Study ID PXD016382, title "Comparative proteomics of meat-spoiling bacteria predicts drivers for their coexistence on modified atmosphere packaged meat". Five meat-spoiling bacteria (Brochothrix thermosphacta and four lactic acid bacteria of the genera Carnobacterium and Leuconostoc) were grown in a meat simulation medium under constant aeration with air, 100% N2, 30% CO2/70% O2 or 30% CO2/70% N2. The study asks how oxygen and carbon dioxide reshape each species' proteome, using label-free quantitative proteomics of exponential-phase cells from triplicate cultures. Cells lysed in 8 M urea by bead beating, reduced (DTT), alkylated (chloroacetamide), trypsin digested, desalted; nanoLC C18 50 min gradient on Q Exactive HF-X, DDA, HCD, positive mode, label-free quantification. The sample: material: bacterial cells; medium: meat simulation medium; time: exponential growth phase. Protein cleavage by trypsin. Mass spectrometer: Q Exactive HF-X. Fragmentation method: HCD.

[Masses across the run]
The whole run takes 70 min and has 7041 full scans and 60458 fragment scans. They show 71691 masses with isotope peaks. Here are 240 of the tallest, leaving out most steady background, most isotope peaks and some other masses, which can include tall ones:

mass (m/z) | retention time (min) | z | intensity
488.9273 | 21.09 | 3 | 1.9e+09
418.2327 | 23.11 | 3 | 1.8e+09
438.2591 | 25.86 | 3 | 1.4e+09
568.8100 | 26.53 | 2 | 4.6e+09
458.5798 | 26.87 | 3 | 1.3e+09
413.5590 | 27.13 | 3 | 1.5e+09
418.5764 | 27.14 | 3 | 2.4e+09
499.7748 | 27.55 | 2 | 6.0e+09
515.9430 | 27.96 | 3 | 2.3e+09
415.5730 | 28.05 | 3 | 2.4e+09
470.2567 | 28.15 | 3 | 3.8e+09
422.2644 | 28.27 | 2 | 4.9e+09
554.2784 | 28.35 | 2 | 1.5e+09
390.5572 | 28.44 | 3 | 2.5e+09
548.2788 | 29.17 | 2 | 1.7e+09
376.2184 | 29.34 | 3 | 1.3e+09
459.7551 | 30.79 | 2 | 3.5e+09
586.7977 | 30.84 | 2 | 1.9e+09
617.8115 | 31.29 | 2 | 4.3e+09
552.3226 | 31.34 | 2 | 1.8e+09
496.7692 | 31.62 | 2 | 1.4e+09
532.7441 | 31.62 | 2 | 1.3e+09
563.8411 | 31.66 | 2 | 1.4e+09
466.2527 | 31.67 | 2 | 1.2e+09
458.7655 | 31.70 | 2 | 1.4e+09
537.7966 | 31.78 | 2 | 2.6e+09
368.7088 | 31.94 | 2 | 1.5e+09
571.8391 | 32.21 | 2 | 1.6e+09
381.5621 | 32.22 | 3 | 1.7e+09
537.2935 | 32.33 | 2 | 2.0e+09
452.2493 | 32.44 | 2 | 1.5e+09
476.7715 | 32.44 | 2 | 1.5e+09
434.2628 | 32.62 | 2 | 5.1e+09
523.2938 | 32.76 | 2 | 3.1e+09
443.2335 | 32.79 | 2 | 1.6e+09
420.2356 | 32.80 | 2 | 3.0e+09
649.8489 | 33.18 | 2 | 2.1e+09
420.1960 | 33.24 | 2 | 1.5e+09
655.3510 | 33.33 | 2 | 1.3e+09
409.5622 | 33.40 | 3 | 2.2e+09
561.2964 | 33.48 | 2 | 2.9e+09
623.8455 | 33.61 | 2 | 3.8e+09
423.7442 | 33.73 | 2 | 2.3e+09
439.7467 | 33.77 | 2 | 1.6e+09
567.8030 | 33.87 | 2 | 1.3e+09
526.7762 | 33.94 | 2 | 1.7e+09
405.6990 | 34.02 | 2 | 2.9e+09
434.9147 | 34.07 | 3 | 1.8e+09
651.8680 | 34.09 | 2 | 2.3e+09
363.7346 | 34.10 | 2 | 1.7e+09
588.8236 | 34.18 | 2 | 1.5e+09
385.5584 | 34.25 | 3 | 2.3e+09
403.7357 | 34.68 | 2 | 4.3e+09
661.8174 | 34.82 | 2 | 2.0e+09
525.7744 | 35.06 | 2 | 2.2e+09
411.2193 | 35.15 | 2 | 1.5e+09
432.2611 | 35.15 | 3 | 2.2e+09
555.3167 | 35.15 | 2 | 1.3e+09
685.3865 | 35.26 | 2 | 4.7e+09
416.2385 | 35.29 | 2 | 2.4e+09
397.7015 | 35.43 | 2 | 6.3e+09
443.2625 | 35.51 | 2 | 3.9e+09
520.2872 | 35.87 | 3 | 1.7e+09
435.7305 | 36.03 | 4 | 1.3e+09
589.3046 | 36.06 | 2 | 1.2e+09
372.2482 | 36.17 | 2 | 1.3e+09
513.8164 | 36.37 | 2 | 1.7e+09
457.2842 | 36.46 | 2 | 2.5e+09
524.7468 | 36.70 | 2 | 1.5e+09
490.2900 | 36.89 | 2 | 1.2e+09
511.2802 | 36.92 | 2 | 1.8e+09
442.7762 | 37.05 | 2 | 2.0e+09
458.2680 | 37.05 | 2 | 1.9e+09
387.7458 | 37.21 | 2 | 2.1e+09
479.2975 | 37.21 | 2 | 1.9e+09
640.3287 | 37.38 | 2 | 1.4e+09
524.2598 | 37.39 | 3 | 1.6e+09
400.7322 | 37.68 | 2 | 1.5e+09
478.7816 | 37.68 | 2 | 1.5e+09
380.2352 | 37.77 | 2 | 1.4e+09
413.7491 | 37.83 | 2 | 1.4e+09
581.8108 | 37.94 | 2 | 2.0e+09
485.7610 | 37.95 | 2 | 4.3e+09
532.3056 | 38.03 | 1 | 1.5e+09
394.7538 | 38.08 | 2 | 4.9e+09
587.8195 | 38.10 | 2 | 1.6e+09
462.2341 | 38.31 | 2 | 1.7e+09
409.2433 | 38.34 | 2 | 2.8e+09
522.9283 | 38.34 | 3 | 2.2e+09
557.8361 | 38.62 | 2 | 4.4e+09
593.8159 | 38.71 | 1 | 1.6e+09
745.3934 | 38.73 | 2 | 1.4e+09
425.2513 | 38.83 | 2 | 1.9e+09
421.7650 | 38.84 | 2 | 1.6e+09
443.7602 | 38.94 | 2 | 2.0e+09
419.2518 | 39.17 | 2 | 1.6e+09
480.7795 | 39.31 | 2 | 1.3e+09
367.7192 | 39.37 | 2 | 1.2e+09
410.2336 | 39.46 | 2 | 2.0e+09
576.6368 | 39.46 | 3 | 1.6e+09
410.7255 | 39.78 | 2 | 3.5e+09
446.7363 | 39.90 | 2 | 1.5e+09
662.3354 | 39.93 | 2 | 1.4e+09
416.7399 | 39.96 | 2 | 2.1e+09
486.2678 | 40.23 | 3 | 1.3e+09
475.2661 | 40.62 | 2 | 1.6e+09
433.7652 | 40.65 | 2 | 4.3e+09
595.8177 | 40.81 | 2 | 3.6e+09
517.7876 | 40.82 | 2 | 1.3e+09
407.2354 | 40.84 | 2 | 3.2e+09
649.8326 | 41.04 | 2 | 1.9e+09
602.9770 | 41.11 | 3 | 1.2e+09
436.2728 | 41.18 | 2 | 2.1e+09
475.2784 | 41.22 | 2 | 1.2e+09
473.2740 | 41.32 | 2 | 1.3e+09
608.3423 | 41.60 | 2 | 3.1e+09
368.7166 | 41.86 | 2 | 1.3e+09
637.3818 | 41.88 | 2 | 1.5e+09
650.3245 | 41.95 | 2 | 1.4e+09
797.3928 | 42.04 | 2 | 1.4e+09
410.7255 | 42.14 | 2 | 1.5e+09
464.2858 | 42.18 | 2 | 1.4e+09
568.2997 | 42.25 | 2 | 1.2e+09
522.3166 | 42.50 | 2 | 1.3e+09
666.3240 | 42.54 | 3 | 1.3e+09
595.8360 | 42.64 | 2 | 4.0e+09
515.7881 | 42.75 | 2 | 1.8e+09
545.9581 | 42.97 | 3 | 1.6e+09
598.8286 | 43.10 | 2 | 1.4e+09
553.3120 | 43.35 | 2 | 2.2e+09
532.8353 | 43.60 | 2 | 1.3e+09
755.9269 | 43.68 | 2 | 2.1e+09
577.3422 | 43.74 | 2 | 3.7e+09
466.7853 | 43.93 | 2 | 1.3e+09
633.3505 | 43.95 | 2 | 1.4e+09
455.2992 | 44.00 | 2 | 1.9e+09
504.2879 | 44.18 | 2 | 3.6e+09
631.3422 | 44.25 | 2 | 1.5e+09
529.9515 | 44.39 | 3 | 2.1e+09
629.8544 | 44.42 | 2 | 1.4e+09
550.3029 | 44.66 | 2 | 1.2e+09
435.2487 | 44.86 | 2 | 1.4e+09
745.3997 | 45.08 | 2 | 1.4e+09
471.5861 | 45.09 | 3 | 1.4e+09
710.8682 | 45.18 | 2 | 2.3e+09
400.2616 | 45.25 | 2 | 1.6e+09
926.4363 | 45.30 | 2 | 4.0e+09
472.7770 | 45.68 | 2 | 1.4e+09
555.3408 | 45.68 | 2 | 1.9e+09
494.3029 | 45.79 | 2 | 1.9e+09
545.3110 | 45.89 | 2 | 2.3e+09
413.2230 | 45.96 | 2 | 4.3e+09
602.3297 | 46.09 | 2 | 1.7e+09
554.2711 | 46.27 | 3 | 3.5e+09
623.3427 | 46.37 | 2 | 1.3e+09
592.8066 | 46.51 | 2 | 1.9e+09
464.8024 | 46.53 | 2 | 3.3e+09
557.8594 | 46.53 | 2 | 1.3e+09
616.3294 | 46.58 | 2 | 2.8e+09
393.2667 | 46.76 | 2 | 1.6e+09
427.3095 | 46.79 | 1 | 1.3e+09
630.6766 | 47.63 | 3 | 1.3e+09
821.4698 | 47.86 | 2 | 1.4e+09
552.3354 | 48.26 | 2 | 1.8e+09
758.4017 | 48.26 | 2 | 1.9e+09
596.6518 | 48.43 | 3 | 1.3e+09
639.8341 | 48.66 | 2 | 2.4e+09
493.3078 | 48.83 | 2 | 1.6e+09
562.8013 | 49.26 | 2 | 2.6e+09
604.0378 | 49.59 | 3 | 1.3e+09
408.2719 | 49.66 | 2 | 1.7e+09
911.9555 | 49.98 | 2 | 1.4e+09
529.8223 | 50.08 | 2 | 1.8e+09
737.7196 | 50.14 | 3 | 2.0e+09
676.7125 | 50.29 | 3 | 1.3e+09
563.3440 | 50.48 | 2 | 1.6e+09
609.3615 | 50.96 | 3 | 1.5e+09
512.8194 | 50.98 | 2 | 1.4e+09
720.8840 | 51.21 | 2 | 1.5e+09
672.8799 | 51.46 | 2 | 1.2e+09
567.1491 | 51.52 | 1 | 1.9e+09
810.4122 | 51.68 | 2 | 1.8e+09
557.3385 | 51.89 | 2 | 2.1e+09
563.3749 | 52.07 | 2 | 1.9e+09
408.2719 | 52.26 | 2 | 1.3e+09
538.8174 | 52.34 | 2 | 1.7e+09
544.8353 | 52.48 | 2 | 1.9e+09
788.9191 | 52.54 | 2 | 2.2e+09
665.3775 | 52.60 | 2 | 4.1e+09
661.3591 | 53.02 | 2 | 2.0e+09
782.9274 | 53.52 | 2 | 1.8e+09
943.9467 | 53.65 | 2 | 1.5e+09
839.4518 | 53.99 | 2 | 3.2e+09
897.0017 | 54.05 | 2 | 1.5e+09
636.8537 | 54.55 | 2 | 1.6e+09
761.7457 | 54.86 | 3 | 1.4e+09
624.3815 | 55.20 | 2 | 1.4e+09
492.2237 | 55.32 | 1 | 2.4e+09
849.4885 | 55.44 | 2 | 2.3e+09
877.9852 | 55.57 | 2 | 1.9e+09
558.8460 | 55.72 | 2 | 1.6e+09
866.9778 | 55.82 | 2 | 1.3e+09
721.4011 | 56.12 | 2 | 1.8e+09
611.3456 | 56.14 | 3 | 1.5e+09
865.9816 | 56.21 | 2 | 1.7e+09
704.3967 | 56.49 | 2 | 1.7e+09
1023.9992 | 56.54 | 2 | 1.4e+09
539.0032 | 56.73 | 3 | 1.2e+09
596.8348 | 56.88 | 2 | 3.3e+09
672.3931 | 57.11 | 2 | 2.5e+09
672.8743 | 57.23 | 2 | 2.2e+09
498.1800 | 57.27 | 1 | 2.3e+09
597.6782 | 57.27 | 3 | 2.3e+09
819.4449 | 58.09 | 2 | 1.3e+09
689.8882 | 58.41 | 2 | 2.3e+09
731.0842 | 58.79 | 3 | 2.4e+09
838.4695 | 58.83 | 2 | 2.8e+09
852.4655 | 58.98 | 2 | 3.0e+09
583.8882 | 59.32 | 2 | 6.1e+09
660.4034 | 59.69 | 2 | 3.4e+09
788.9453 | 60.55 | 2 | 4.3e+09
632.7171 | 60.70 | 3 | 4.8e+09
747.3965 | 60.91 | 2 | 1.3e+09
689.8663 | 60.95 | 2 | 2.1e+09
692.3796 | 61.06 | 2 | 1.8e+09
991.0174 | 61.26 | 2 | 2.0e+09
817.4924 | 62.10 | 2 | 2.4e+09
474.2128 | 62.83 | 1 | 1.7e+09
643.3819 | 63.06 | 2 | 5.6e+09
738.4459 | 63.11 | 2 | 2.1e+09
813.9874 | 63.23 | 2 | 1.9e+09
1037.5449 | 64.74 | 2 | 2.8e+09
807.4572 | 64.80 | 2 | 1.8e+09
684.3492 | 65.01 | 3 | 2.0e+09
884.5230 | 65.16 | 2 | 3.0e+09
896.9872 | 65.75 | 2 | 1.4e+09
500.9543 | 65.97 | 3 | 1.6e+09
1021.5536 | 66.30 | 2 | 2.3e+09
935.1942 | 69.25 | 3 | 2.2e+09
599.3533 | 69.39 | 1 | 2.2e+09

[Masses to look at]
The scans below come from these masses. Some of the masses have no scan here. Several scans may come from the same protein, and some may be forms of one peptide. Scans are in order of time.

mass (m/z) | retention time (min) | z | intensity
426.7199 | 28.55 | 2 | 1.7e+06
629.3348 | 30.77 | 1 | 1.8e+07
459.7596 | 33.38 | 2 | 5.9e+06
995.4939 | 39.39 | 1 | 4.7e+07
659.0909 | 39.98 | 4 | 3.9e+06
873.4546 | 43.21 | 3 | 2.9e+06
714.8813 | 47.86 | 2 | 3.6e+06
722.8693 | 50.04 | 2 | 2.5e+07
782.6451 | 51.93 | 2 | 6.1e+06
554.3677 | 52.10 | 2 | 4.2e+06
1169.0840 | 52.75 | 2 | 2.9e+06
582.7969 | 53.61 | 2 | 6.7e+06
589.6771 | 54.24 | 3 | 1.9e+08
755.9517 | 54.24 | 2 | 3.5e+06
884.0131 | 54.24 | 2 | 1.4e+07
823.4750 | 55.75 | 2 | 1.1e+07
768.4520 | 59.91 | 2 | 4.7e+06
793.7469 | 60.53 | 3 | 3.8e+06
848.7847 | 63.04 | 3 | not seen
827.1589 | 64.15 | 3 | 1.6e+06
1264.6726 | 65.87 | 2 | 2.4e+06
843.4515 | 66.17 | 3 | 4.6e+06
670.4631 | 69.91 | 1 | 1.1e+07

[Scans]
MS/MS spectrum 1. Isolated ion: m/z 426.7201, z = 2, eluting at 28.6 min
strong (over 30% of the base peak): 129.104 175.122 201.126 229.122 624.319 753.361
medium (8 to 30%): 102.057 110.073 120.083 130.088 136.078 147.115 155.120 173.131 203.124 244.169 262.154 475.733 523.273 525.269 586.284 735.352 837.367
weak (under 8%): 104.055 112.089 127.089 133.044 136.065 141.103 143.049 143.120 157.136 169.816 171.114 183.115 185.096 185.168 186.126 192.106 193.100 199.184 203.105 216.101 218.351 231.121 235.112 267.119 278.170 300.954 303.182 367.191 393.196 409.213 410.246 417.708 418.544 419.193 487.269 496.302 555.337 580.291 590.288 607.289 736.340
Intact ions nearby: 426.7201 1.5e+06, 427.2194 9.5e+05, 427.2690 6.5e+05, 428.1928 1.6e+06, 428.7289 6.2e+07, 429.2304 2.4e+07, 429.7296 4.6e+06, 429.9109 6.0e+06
Assigned peaks:
- immonium E, 102.057
- immonium R-NH3, 112.089
- immonium F, 120.083
- y1, 175.122
- a2, 201.126
- int(TN), 216.101
- b2, 229.122
- int(FS), 235.112
- y2, 262.154
- y4, 523.273
- y5-NH3, 607.289
- y5, 624.319
- y6-H2O, 735.352
- y6-NH3, 736.340
- y6, 753.361
Proposed peptide: VETNFSR
Estimated confidence: good
Protein: Uncharacterized protein (CNY62_12665, A0A1D2K4U7)

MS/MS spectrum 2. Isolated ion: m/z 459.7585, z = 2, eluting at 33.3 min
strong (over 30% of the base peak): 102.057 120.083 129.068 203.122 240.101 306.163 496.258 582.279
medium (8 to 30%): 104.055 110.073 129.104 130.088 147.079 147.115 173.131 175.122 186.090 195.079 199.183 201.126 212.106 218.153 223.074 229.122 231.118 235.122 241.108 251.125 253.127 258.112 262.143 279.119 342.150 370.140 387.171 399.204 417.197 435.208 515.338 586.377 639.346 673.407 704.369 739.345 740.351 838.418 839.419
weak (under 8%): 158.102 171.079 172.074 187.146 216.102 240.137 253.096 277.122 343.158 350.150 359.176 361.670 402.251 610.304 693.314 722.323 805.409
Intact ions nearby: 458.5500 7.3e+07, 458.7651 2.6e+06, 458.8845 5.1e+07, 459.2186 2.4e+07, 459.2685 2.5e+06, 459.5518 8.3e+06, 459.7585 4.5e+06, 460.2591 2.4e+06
Assigned peaks:
- y1, 175.122
- y3, 402.251
- y4, 515.338
- y5, 586.377
- y6, 673.407
Proposed peptide: GSTSAINIR
Estimated confidence: good

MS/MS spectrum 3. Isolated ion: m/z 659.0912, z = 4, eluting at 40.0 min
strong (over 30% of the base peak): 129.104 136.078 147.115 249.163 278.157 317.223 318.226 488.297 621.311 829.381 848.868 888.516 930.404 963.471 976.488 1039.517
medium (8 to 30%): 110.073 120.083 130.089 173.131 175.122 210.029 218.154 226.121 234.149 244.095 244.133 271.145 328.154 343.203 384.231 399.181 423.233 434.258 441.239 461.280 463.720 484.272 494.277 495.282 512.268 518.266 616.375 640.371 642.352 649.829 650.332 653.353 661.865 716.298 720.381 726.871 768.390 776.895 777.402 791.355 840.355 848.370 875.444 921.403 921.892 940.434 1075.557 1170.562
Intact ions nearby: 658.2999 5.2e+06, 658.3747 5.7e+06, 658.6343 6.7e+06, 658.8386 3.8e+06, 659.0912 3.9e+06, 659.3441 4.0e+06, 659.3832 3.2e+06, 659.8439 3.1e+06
Assigned peaks:
- immonium H, 110.073
- y1-H2O, 129.104
- y1-NH3, 130.089
- y1, 147.115
- b3, 271.145
- y3, 317.223
- b4, 384.231
- y5, 461.280
- y6, 621.311
- b14-NH3^2+, 653.353
- b14^2+, 661.865
- y7, 720.381
- b15-NH3^2+, 726.871
- b16-H2O^2+, 776.895
- b16-NH3^2+, 777.402
- y9, 963.471
Proposed peptide: QAAIHAGIPHSAPAM[+15.9949]TVNEVC[+57.0215]GSGLK via the M+1 peak
Estimated confidence: good
Protein: acetyl-CoA C-acetyltransferase (mevB, A0A1D2KQ86)

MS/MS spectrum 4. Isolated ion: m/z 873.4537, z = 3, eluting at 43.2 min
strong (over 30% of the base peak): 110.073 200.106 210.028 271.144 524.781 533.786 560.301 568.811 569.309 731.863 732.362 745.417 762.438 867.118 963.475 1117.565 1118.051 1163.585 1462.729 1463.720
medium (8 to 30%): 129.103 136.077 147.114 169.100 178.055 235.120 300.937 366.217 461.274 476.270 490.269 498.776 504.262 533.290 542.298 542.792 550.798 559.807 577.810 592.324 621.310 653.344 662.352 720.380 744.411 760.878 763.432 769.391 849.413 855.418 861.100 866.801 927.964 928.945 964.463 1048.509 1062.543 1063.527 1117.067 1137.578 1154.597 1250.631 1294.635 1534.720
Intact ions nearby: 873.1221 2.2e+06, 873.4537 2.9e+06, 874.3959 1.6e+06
Assigned peaks:
- immonium H, 110.073
- y1-H2O, 129.103
- y1, 147.114
- int(AP), 169.100
- b2, 200.106
- int(PH), 235.120
- b3, 271.144
- b4-H2O, 366.217
- y5, 461.274
- b10-NH3^2+, 490.269
- b10^2+, 498.776
- b5-NH3, 504.262
- b11-H2O^2+, 533.290
- b11-NH3^2+, 533.786
- b11^2+, 542.298
- b12-H2O^2+, 568.811
- b12-NH3^2+, 569.309
- b12^2+, 577.810
- b6, 592.324
- y6, 621.310
- b14-NH3^2+, 653.344
- y7, 720.380
- y14^2+, 731.863
- y14^2+ 13C, 732.362
- b8-H2O, 744.411
- b8-NH3, 745.417
- b8, 762.438
- b16-NH3^2+, 769.391
- y8, 849.413
- prec-NH3^3+, 867.118
- y18^2+, 927.964
- y9, 963.475
- y21^2+, 1048.509
- y10, 1062.543
- y22^2+, 1117.067
- y22^2+ 13C, 1117.565
- b12-NH3, 1137.578
- b12, 1154.597
- y11, 1163.585
- y12, 1294.635
- y14, 1462.729
- y14 13C, 1463.720
Proposed peptide: QAAIHAGIPHSAPAMTVNEVC[+57.0215]GSGLK via the M+2 peak
Estimated confidence: firm
Protein: acetyl-CoA C-acetyltransferase (mevB, A0A1D2KQ86)

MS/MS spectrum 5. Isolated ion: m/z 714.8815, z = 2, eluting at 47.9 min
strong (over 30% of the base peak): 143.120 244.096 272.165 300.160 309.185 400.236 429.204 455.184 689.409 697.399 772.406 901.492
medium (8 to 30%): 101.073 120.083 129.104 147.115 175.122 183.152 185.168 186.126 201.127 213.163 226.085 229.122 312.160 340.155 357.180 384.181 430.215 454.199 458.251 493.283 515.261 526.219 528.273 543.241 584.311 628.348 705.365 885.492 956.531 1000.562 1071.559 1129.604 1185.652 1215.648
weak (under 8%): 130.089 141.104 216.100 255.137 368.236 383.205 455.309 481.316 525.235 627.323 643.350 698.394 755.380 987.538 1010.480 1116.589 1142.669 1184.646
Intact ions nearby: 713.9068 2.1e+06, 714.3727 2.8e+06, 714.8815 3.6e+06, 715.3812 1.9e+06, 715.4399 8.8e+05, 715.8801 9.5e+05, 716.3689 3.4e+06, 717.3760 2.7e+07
Assigned peaks:
- immonium Q, 101.073
- immonium F, 120.083
- y1-H2O, 129.104
- y1-NH3, 130.089
- a1, 143.120
- y1, 147.115
- a2, 272.165
- b2, 300.160
- int(VPD), 312.160
- b3, 429.204
- y4, 493.283
- b4, 528.273
- int(PDPVFA), 627.323
- y6, 689.409
- y8, 901.492
- y9, 1000.562
- y10, 1129.604
Proposed peptide: [+57.0215]-IEEVPDPVFAQK
Estimated confidence: tentative
Also possible: IE[+57.0215]EVPDPVFAQK, speculative
Protein: PTS glucose transporter subunit IIA (ypqE, A0A1D2KY84), if the peptide is right

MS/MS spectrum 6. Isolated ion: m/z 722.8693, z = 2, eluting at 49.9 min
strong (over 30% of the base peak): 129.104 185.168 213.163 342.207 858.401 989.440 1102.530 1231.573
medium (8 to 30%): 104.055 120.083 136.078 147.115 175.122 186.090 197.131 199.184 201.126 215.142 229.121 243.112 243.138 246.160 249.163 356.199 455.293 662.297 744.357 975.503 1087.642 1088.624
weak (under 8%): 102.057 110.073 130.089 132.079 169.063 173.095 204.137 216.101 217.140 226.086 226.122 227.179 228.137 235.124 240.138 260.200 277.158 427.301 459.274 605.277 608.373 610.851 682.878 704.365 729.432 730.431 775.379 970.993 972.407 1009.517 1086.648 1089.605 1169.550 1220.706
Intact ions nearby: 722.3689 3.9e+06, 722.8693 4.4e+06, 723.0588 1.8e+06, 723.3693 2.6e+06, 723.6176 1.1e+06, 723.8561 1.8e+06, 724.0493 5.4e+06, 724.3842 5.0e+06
Assigned peaks: nothing assigned
Proposed peptide: unidentified

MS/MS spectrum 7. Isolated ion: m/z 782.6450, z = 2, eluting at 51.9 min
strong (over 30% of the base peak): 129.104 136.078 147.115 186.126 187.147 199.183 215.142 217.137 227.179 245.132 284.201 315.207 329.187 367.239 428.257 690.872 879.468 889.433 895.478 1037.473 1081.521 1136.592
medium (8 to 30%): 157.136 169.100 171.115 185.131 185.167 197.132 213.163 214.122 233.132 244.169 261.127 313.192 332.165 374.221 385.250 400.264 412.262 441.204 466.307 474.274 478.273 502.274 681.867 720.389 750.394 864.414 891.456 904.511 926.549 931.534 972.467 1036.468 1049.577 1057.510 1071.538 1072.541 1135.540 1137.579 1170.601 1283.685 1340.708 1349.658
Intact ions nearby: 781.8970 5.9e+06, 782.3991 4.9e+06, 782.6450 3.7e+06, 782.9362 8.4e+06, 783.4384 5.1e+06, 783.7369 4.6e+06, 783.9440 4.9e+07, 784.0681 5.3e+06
Assigned peaks: nothing assigned
Proposed peptide: unassigned

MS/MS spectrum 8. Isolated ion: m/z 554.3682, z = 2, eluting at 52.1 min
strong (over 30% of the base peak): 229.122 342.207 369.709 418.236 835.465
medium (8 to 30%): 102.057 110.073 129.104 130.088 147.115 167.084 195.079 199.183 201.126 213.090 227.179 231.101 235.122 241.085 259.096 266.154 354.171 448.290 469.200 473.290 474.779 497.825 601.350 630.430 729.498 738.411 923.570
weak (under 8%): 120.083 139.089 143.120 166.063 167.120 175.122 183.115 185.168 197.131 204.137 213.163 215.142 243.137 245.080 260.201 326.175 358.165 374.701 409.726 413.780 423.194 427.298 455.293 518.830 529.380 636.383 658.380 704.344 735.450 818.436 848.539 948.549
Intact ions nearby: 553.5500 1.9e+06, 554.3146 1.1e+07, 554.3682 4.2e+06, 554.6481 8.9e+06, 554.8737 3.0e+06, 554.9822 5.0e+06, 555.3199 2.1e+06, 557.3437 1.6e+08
Assigned peaks:
- y1-H2O, 129.104
- y1-NH3, 130.088
- y1, 147.115
- a2, 185.168
- b2, 213.163
- y2, 260.201
- y8^2+, 413.780
- y9^2+, 448.290
- y10^2+, 497.825
- y5, 529.380
- y6, 630.430
- b7, 636.383
- y7, 729.498
- b8, 735.450
- b9, 848.539
Proposed peptide: IVS[-18.0106]PVTGVLIK
Estimated confidence: good
Protein: PTS glucose transporter subunit IIA (ypqE, A0A1D2KY84)

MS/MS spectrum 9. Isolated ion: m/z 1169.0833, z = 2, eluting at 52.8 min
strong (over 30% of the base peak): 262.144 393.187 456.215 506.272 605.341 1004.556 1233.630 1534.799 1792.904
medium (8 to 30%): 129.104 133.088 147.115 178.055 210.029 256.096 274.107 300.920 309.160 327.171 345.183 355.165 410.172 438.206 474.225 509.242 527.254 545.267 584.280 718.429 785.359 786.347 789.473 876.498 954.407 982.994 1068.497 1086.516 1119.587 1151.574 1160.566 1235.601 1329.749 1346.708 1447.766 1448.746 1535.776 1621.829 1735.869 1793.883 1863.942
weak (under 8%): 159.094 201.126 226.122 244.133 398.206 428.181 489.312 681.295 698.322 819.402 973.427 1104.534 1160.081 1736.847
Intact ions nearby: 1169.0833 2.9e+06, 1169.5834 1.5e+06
Assigned peaks:
- y1-H2O, 129.104
- y1, 147.115
- int(VT), 201.126
- y2-H2O, 244.133
- b3-H2O, 256.096
- y2, 262.144
- b3, 274.107
- int(GSVT), 345.183
- b4-H2O, 355.165
- y3, 393.187
- b5-H2O, 456.215
- b5, 474.225
- y4, 506.272
- b6-H2O, 527.254
- b6, 545.267
- b7-H2O, 584.280
- y5, 605.341
- b8-H2O, 698.322
- y6, 718.429
- b9-H2O, 785.359
- b9-NH3, 786.347
- y7, 789.473
- y8, 876.498
- b11-H2O, 973.427
- y20^2+, 982.994
- y10, 1004.556
- b12-H2O, 1086.516
- b12, 1104.534
- y11, 1119.587
- prec-H2O^2+, 1160.081
- prec-NH3^2+, 1160.566
- y12, 1233.630
- y13, 1346.708
- y14, 1447.766
- y15, 1534.799
- y16, 1621.829
- y17, 1735.869
- y18, 1792.904
- y19, 1863.942
Proposed peptide: EGSVTAGNSSTINDGASALVLMDK
Estimated confidence: firm
Protein: acetyl-CoA C-acetyltransferase (mevB, A0A1D2KQ86)

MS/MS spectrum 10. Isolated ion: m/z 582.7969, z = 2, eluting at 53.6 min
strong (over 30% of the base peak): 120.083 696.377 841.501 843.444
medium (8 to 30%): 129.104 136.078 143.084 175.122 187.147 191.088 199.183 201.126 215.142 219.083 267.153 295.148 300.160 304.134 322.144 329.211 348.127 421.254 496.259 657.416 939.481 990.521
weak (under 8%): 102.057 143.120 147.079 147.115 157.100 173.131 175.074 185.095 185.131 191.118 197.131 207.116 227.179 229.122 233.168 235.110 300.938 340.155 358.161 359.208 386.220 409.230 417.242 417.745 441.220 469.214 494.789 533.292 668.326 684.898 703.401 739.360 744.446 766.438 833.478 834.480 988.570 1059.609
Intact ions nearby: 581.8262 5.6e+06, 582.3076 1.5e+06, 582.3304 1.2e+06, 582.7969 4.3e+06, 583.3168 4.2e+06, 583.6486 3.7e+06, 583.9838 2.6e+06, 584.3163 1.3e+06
Assigned peaks:
- immonium F, 120.083
- a2, 147.079
- b2, 175.074
- y1, 175.122
- b3-H2O, 304.134
- b3, 322.144
- a4, 441.220
- b4, 469.214
- y4, 496.259
- y6, 696.377
- y7, 843.444
- y8, 990.521
Proposed peptide: SSFFISSFSR
Estimated confidence: firm
Protein: Endonuclease GajA/Old nuclease/RecF-like AAA domain-containing protein (CNY62_01350, A0A1D2LT89)

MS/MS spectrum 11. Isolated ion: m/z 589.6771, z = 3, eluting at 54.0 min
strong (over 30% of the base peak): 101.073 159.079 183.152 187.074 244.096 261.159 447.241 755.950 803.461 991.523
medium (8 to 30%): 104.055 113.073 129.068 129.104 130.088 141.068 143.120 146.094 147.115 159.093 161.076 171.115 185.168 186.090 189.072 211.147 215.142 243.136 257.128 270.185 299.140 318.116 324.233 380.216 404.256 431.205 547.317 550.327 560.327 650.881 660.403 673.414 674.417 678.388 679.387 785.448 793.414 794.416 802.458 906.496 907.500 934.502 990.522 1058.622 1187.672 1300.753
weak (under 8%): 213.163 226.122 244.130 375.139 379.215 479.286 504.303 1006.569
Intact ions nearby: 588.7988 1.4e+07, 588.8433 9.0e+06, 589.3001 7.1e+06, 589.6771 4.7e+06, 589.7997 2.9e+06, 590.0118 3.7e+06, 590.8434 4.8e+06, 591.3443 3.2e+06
Assigned peaks:
- a2, 101.073
- b2, 129.068
- y1-H2O, 129.104
- y1-NH3, 130.088
- y1, 147.115
- b3, 257.128
- int(PII), 324.233
- y3, 404.256
- y13^3+, 504.303
- y11^2+, 650.881
- y13^2+, 755.950
- b10-NH3, 991.523
- y9, 1058.622
- y10, 1187.672
- y11, 1300.753
Proposed peptide: AGQPIIEADLELIKEK
Estimated confidence: good
Protein: PTS glucose transporter subunit IIA (ypqE, A0A1D2KY84)
Further peaks fit a co-eluting peptide: DAGMELLWNK (2+, m/z 588.80): b2 187.074, b3 244.096, y2 261.159, b4 375.139, y3 447.241, y4 560.327, y5 673.414, y6 802.458, y8 990.522

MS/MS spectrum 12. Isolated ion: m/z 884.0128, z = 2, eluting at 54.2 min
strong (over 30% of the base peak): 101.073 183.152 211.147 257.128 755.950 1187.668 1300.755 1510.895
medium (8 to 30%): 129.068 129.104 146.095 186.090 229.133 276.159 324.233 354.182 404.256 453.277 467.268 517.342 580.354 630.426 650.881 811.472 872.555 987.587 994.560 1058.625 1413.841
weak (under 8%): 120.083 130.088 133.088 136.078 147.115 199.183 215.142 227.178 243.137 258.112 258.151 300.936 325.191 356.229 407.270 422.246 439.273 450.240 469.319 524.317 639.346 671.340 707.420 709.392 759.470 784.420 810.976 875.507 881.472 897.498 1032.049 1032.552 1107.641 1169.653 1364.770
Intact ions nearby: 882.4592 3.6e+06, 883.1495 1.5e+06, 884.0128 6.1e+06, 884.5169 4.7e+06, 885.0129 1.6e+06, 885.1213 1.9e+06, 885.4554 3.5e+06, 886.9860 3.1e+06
Same neutral mass as scan 11, at another charge and at about the same time. Recurring here: scan 11's b3, y1, y3, y9, y10, y11, y11^2+ and y13^2+.
Assigned peaks:
- a2, 101.073
- b2, 129.068
- y1-H2O, 129.104
- y1-NH3, 130.088
- y1, 147.115
- int(PI-CO), 183.152
- int(GQ), 186.090
- int(II-CO), 199.183
- int(PI), 211.147
- int(IE-CO), 215.142
- int(II), 227.178
- a3, 229.133
- int(IE), 243.137
- b3, 257.128
- y2-H2O, 258.151
- y2, 276.159
- int(PII), 324.233
- b4, 354.182
- y3, 404.256
- a5, 439.273
- b5-NH3, 450.240
- int(PIIE), 453.277
- b5, 467.268
- y4, 517.342
- int(PIIEA), 524.317
- b6, 580.354
- y5, 630.426
- int(PIIEAD), 639.346
- y11^2+, 650.881
- y12^2+, 707.420
- b7, 709.392
- y13^2+, 755.950
- y6, 759.470
- y14-H2O^2+, 810.976
- y14-NH3^2+, 811.472
- y7, 872.555
- y8, 987.587
- y9, 1058.625
- y10-H2O, 1169.653
- y10, 1187.668
- y11, 1300.755
- y12, 1413.841
- y13, 1510.895
Proposed peptide: AGQPIIEADLELIKEK
Estimated confidence: firm
Protein: PTS glucose transporter subunit IIA (ypqE, A0A1D2KY84)

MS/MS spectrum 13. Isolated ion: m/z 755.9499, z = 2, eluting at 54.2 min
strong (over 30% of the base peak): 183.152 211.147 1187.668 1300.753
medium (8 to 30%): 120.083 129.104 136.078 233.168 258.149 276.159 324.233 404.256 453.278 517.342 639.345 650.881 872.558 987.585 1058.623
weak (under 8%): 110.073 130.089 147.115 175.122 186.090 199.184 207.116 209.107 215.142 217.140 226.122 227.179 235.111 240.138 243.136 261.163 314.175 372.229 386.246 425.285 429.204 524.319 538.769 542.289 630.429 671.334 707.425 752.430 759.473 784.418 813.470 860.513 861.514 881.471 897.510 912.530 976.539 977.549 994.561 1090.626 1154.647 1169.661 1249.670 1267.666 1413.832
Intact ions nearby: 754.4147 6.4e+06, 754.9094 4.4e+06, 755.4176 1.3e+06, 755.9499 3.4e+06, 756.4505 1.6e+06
Relative to scan 11, this peptide measures about 256.12 Da lighter. The two peak together, so the shorter may have broken off the longer in the ion source. Recurring here: that scan's y1, y3, y9, y10, y11 and y11^2+.
Assigned peaks:
- y1-H2O, 129.104
- y1-NH3, 130.089
- y1, 147.115
- a2, 183.152
- int(II-CO), 199.184
- b2, 211.147
- int(IE-CO), 215.142
- int(II), 227.179
- int(IE), 243.136
- y2-H2O, 258.149
- y2, 276.159
- int(IEA), 314.175
- b3, 324.233
- y3-H2O, 386.246
- y3, 404.256
- a4, 425.285
- int(IEAD), 429.204
- b4, 453.278
- y4, 517.342
- b5, 524.319
- y5, 630.429
- b6, 639.345
- y11^2+, 650.881
- y12^2+, 707.425
- b7, 752.430
- y6, 759.473
- y7, 872.558
- b8, 881.471
- y8, 987.585
- b9, 994.561
- y9, 1058.623
- y10-H2O, 1169.661
- y10, 1187.668
- y11, 1300.753
- y12, 1413.832
Proposed peptide: PIIEADLELIKEK
Estimated confidence: firm
Protein: PTS glucose transporter subunit IIA (ypqE, A0A1D2KY84)

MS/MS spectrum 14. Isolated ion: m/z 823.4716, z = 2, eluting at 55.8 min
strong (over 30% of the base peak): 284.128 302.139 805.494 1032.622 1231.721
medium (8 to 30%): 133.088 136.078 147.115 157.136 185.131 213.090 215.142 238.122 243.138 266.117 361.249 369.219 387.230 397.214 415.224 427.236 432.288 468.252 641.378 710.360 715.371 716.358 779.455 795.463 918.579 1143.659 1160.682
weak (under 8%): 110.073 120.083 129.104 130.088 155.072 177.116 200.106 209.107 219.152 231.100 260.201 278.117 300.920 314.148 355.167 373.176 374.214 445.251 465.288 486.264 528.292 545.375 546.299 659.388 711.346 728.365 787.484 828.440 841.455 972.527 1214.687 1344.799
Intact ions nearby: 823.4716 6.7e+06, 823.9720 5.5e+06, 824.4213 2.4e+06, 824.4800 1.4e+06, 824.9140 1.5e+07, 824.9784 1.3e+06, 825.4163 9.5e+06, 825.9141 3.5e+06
Assigned peaks:
- y1-H2O, 129.104
- y1-NH3, 130.088
- immonium Y, 136.078
- y1, 147.115
- int(AI-CO), 157.136
- int(AI), 185.131
- int(AQ), 200.106
- b2-H2O, 213.090
- int(TI), 215.142
- b2, 231.100
- y2, 260.201
- b3-H2O, 284.128
- b3, 302.139
- int(AQN), 314.148
- y3, 361.249
- int(IPY), 374.214
- a4, 387.230
- b4-H2O, 397.214
- b4, 415.224
- int(IAQN), 427.236
- y4, 432.288
- int(PYLA), 445.251
- b5-H2O, 468.252
- b5, 486.264
- y5, 545.375
- int(PYLAT), 546.299
- int(PYLATI), 659.388
- b7-H2O, 710.360
- b7-NH3, 711.346
- b7, 728.365
- y7-H2O, 787.484
- y7, 805.494
- b8, 841.455
- y8, 918.579
- y9, 1032.622
- y10-NH3, 1143.659
- y10, 1160.682
- y11-NH3, 1214.687
- y11, 1231.721
- y12, 1344.799
Proposed peptide: ETAIAQNIPYLATIK
Estimated confidence: firm
Protein: acetyl-CoA C-acetyltransferase (mevB, A0A1D2KQ86)

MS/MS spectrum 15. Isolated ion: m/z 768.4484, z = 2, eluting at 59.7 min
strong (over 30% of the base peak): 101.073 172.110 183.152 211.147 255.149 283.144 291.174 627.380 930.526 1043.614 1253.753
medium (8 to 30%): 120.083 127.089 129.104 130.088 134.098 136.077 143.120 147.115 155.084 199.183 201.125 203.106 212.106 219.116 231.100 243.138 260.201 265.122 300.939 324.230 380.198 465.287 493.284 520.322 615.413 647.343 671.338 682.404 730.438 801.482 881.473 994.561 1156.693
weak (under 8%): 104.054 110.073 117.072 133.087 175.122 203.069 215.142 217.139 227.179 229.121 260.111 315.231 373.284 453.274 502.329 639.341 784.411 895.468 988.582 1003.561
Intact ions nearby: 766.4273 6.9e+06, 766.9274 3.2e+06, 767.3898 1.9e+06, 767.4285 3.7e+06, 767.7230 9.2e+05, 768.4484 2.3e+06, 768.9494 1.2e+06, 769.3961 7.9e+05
Assigned peaks:
- immonium Q, 101.073
- a2, 127.089
- y1-H2O, 129.104
- y1-NH3, 130.088
- y1, 147.115
- b2, 155.084
- int(PI-CO), 183.152
- int(II-CO), 199.183
- int(DL-CO), 201.125
- int(PI), 211.147
- int(IE-CO), 215.142
- int(II), 227.179
- int(DL), 229.121
- int(IE), 243.138
- a3, 255.149
- y2, 260.201
- b3, 283.144
- int(PII), 324.230
- y3, 373.284
- b4, 380.198
- int(PIIE), 453.274
- a5, 465.287
- b5, 493.284
- y4, 502.329
- y5, 615.413
- y11^2+, 627.380
- int(PIIEAD), 639.341
- y12-H2O^2+, 682.404
- y6, 730.438
- y7, 801.482
- y8, 930.526
- y9, 1043.614
- y10, 1156.693
- y11, 1253.753
Proposed peptide: [+26.0157]-AGQPIIEADLELIK
Estimated confidence: good
Protein: PTS glucose transporter subunit IIA (ypqE, A0A1D2KY84)

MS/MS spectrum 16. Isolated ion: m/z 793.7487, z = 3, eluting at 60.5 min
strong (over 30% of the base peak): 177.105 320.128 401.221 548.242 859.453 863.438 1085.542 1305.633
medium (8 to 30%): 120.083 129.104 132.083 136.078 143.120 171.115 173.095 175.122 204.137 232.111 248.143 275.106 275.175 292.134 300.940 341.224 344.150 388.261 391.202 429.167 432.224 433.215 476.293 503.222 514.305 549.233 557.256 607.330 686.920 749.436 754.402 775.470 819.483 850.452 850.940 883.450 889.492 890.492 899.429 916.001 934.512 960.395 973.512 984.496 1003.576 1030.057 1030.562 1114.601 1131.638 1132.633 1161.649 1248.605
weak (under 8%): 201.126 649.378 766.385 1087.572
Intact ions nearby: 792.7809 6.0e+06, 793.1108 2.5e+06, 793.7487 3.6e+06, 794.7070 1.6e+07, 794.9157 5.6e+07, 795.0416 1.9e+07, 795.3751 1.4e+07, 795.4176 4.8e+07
Assigned peaks:
- immonium F, 120.083
- b2, 173.095
- y1, 175.122
- y3, 401.221
- y4, 514.305
- y7, 889.492
- y7 13C, 890.492
- b12, 1248.605
Proposed peptide: TALGNEETMSTIQLDFLLPER via the M+1 peak
Estimated confidence: tentative
Protein: Threonine--tRNA ligase (thrS, A0AB35FYD6, Leuconostoc gelidum), if the peptide is right

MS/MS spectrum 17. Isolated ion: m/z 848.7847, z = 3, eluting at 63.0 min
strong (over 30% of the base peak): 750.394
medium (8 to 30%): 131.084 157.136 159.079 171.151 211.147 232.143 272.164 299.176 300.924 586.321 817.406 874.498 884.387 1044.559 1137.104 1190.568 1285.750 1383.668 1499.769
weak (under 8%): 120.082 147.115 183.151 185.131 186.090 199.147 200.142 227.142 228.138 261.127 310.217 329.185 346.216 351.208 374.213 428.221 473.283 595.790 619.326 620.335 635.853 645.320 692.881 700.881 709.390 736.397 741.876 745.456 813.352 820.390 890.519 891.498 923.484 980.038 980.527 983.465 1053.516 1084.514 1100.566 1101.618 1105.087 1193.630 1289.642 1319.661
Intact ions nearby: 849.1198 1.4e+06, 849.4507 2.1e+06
Assigned peaks:
- immonium F, 120.082
- a2, 131.084
- y1, 147.115
- b2, 159.079
- b3, 272.164
- int(LGQ), 299.176
- b4, 329.185
- y3, 351.208
- int(LGQE), 428.221
- y7, 813.352
- y15^2+, 817.406
- y8-CH4SO, 820.390
- y8, 884.387
- y17^2+, 923.484
- y18^2+, 980.038
- y9, 983.465
- y19^2+, 1044.559
- y10, 1084.514
- y21-CH4SO^2+, 1105.087
- y21^2+, 1137.104
- y22^2+, 1193.630
- y13-CH4SO, 1319.661
- y13, 1383.668
Proposed peptide: SALGQEILVHIGLETVAM[+15.9949]EGEGFK
Estimated confidence: firm
Protein: PTS glucose transporter subunit IIA (ypqE, A0A1D2KY84)

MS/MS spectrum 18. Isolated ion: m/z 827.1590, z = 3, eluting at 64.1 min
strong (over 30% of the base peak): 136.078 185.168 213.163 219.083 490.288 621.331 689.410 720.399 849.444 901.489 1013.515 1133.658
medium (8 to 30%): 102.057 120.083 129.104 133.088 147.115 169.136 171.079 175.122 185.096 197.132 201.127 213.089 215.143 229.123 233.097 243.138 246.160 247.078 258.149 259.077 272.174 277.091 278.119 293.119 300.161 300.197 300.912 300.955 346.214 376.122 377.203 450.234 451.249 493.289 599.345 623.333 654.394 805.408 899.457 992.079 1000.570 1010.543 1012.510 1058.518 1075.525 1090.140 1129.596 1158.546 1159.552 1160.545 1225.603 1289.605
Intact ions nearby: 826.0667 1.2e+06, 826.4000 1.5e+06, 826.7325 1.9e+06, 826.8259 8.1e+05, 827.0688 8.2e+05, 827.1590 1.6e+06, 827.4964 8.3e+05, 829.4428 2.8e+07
Assigned peaks:
- immonium E, 102.057
- immonium F, 120.083
- y1-H2O, 129.104
- y1, 147.115
- a2, 185.168
- b2, 213.163
- y2-NH3, 258.149
- b3, 300.197
- y3, 346.214
- y8^2+, 451.249
- y4, 493.289
- b7, 654.394
- y6, 689.410
- y8, 901.489
- y18^2+, 992.079
- y9, 1000.570
- y20^2+, 1090.140
- y10, 1129.596
- y21^2+, 1133.658
Proposed peptide: IVSPVTGVLIKIEEVPDPVFAQK via the M+1 peak
Estimated confidence: good
Protein: PTS glucose transporter subunit IIA (ypqE, A0A1D2KY84)

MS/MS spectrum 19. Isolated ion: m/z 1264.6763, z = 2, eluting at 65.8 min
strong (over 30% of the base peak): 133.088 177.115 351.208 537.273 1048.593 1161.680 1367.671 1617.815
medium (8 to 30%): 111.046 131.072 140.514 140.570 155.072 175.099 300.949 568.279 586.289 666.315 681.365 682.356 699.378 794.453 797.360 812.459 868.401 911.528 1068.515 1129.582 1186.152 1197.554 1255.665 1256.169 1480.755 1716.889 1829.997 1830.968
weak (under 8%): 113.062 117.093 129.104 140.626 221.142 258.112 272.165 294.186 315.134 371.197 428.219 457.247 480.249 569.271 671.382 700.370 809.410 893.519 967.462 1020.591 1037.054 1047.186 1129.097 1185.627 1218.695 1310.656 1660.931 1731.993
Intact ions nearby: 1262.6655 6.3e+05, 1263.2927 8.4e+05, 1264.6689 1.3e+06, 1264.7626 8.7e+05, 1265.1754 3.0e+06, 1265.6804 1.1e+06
Compared with scan 17, this peptide measures about 15.99 Da lighter. The peaks in common include that scan's b3 and y3. Moved by the same mass: that scan's y7 to 797.360, y8 to 868.401, y9 to 967.462, y10 to 1068.515, y13 to 1367.671.
Assigned peaks:
- y1-H2O, 129.104
- int(QE), 258.112
- b3, 272.165
- y2, 294.186
- int(GQE), 315.134
- y3, 351.208
- int(QEI), 371.197
- int(LGQE), 428.219
- b5, 457.247
- y4, 480.249
- y5, 537.273
- b6-H2O, 568.279
- b6-NH3, 569.271
- b6, 586.289
- y6, 666.315
- a7, 671.382
- b7-H2O, 681.365
- b7-NH3, 682.356
- b7, 699.378
- b8-H2O, 794.453
- y7, 797.360
- y15^2+, 809.410
- b8, 812.459
- y8, 868.401
- b9-H2O, 893.519
- b9, 911.528
- y9, 967.462
- a10, 1020.591
- b10, 1048.593
- y10, 1068.515
- y21^2+, 1129.097
- b11, 1161.680
- y22^2+, 1185.627
- y11, 1197.554
- b12, 1218.695
- prec-H2O^2+, 1255.665
- prec-NH3^2+, 1256.169
- y12, 1310.656
- y13, 1367.671
- y14, 1480.755
- y15, 1617.815
- b16, 1660.931
- y16, 1716.889
- b17, 1731.993
- y17, 1829.997
Proposed peptide: SALGQEILVHIGLETVAMEGEGFK
Estimated confidence: firm
Protein: PTS glucose transporter subunit IIA (ypqE, A0A1D2KY84)

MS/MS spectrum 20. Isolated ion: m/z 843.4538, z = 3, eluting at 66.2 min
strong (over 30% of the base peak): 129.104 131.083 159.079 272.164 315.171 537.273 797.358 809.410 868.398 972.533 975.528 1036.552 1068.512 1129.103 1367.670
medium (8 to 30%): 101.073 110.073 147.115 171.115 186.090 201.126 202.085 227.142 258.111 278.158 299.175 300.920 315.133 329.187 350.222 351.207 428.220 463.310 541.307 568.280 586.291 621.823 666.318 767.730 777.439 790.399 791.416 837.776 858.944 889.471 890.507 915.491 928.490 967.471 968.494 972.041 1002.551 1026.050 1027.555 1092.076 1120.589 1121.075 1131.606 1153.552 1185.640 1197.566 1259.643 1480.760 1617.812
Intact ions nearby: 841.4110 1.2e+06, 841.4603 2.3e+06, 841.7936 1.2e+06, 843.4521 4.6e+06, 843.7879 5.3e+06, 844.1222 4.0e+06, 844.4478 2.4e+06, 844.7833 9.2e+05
Same neutral mass as scan 19, at another charge and at about the same time. Recurring here: that scan's y10, y11, y13, y14, y15, y15^2+, y21^2+ and y22^2+.
Assigned peaks:
- immonium Q, 101.073
- immonium H, 110.073
- y1-H2O, 129.104
- a2, 131.083
- y1, 147.115
- b2, 159.079
- int(LG), 171.115
- int(GQ), 186.090
- int(TV), 201.126
- int(QE), 258.111
- b3, 272.164
- int(LGQ), 299.175
- int(GQE), 315.133
- b4, 329.187
- int(LVH), 350.222
- y3, 351.207
- int(LGQE), 428.220
- int(ILVH), 463.310
- y5, 537.273
- b6-H2O, 568.280
- b6, 586.291
- y6, 666.318
- y7, 797.358
- y15^2+, 809.410
- prec-NH3^3+, 837.776
- y16^2+, 858.944
- y8, 868.398
- y17^2+, 915.491
- y9, 967.471
- y18^2+, 972.041
- y19-H2O^2+, 1027.555
- y19^2+, 1036.552
- y10, 1068.512
- y20-NH3^2+, 1092.076
- y21-NH3^2+, 1120.589
- y21^2+, 1129.103
- y22^2+, 1185.640
- y11, 1197.566
- y13, 1367.670
- y14, 1480.760
- y15, 1617.812
Proposed peptide: SALGQEILVHIGLETVAMEGEGFK
Estimated confidence: firm
Protein: PTS glucose transporter subunit IIA (ypqE, A0A1D2KY84)

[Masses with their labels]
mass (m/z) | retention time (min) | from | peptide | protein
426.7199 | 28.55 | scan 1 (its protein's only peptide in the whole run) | VETNFSR | Uncharacterized protein (A0A1D2K4U7) (rests on one peptide)
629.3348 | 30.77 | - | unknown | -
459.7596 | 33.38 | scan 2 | GSTSAINIR | -
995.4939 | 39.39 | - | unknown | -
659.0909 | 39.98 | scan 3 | QAAIHAGIPHSAPAM[+15.9949]TVNEVC[+57.0215]GSGLK via the M+1 peak | mevB
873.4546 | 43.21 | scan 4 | QAAIHAGIPHSAPAMTVNEVC[+57.0215]GSGLK via the M+2 peak | mevB
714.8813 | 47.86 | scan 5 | [+57.0215]-IEEVPDPVFAQK (uncertain) | ypqE, if the peptide is right
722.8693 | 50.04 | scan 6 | unknown | -
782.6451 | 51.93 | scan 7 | unknown | -
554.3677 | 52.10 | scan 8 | IVS[-18.0106]PVTGVLIK | ypqE
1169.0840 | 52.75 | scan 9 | EGSVTAGNSSTINDGASALVLMDK | mevB
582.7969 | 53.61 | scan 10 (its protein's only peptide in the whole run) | SSFFISSFSR | Endonuclease GajA/Old nuclease/RecF-like AAA domain-containing protein (A0A1D2LT89) (rests on one peptide)
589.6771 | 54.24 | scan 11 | AGQPIIEADLELIKEK | ypqE
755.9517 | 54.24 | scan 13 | PIIEADLELIKEK | ypqE
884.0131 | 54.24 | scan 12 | AGQPIIEADLELIKEK | ypqE
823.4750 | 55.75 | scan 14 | ETAIAQNIPYLATIK | mevB
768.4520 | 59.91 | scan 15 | [+26.0157]-AGQPIIEADLELIK | ypqE
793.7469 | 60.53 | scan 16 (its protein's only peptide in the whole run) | TALGNEETMSTIQLDFLLPER via the M+1 peak (uncertain) | thrS, if the peptide is right (rests on one peptide)
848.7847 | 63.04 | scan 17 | SALGQEILVHIGLETVAM[+15.9949]EGEGFK | ypqE
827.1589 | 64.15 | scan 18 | IVSPVTGVLIKIEEVPDPVFAQK via the M+1 peak | ypqE
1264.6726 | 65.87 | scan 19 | SALGQEILVHIGLETVAMEGEGFK | ypqE
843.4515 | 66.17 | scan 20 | SALGQEILVHIGLETVAMEGEGFK | ypqE
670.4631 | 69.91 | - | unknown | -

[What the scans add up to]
- Scans 3, 4, 9 and 14: 3 peptides of acetyl-CoA C-acetyltransferase (mevB, A0A1D2KQ86). These scans cover residues 68-93 and 234-272 of its 388 residues.
- Scans 8, 11, 12, 13, 15, 17, 18, 19 and 20: 6 peptides of PTS glucose transporter subunit IIA (ypqE, A0A1D2KY84). These scans cover residues 17-39, 77-100 and 111-126 of its 167 residues. Scan 5 may belong here too.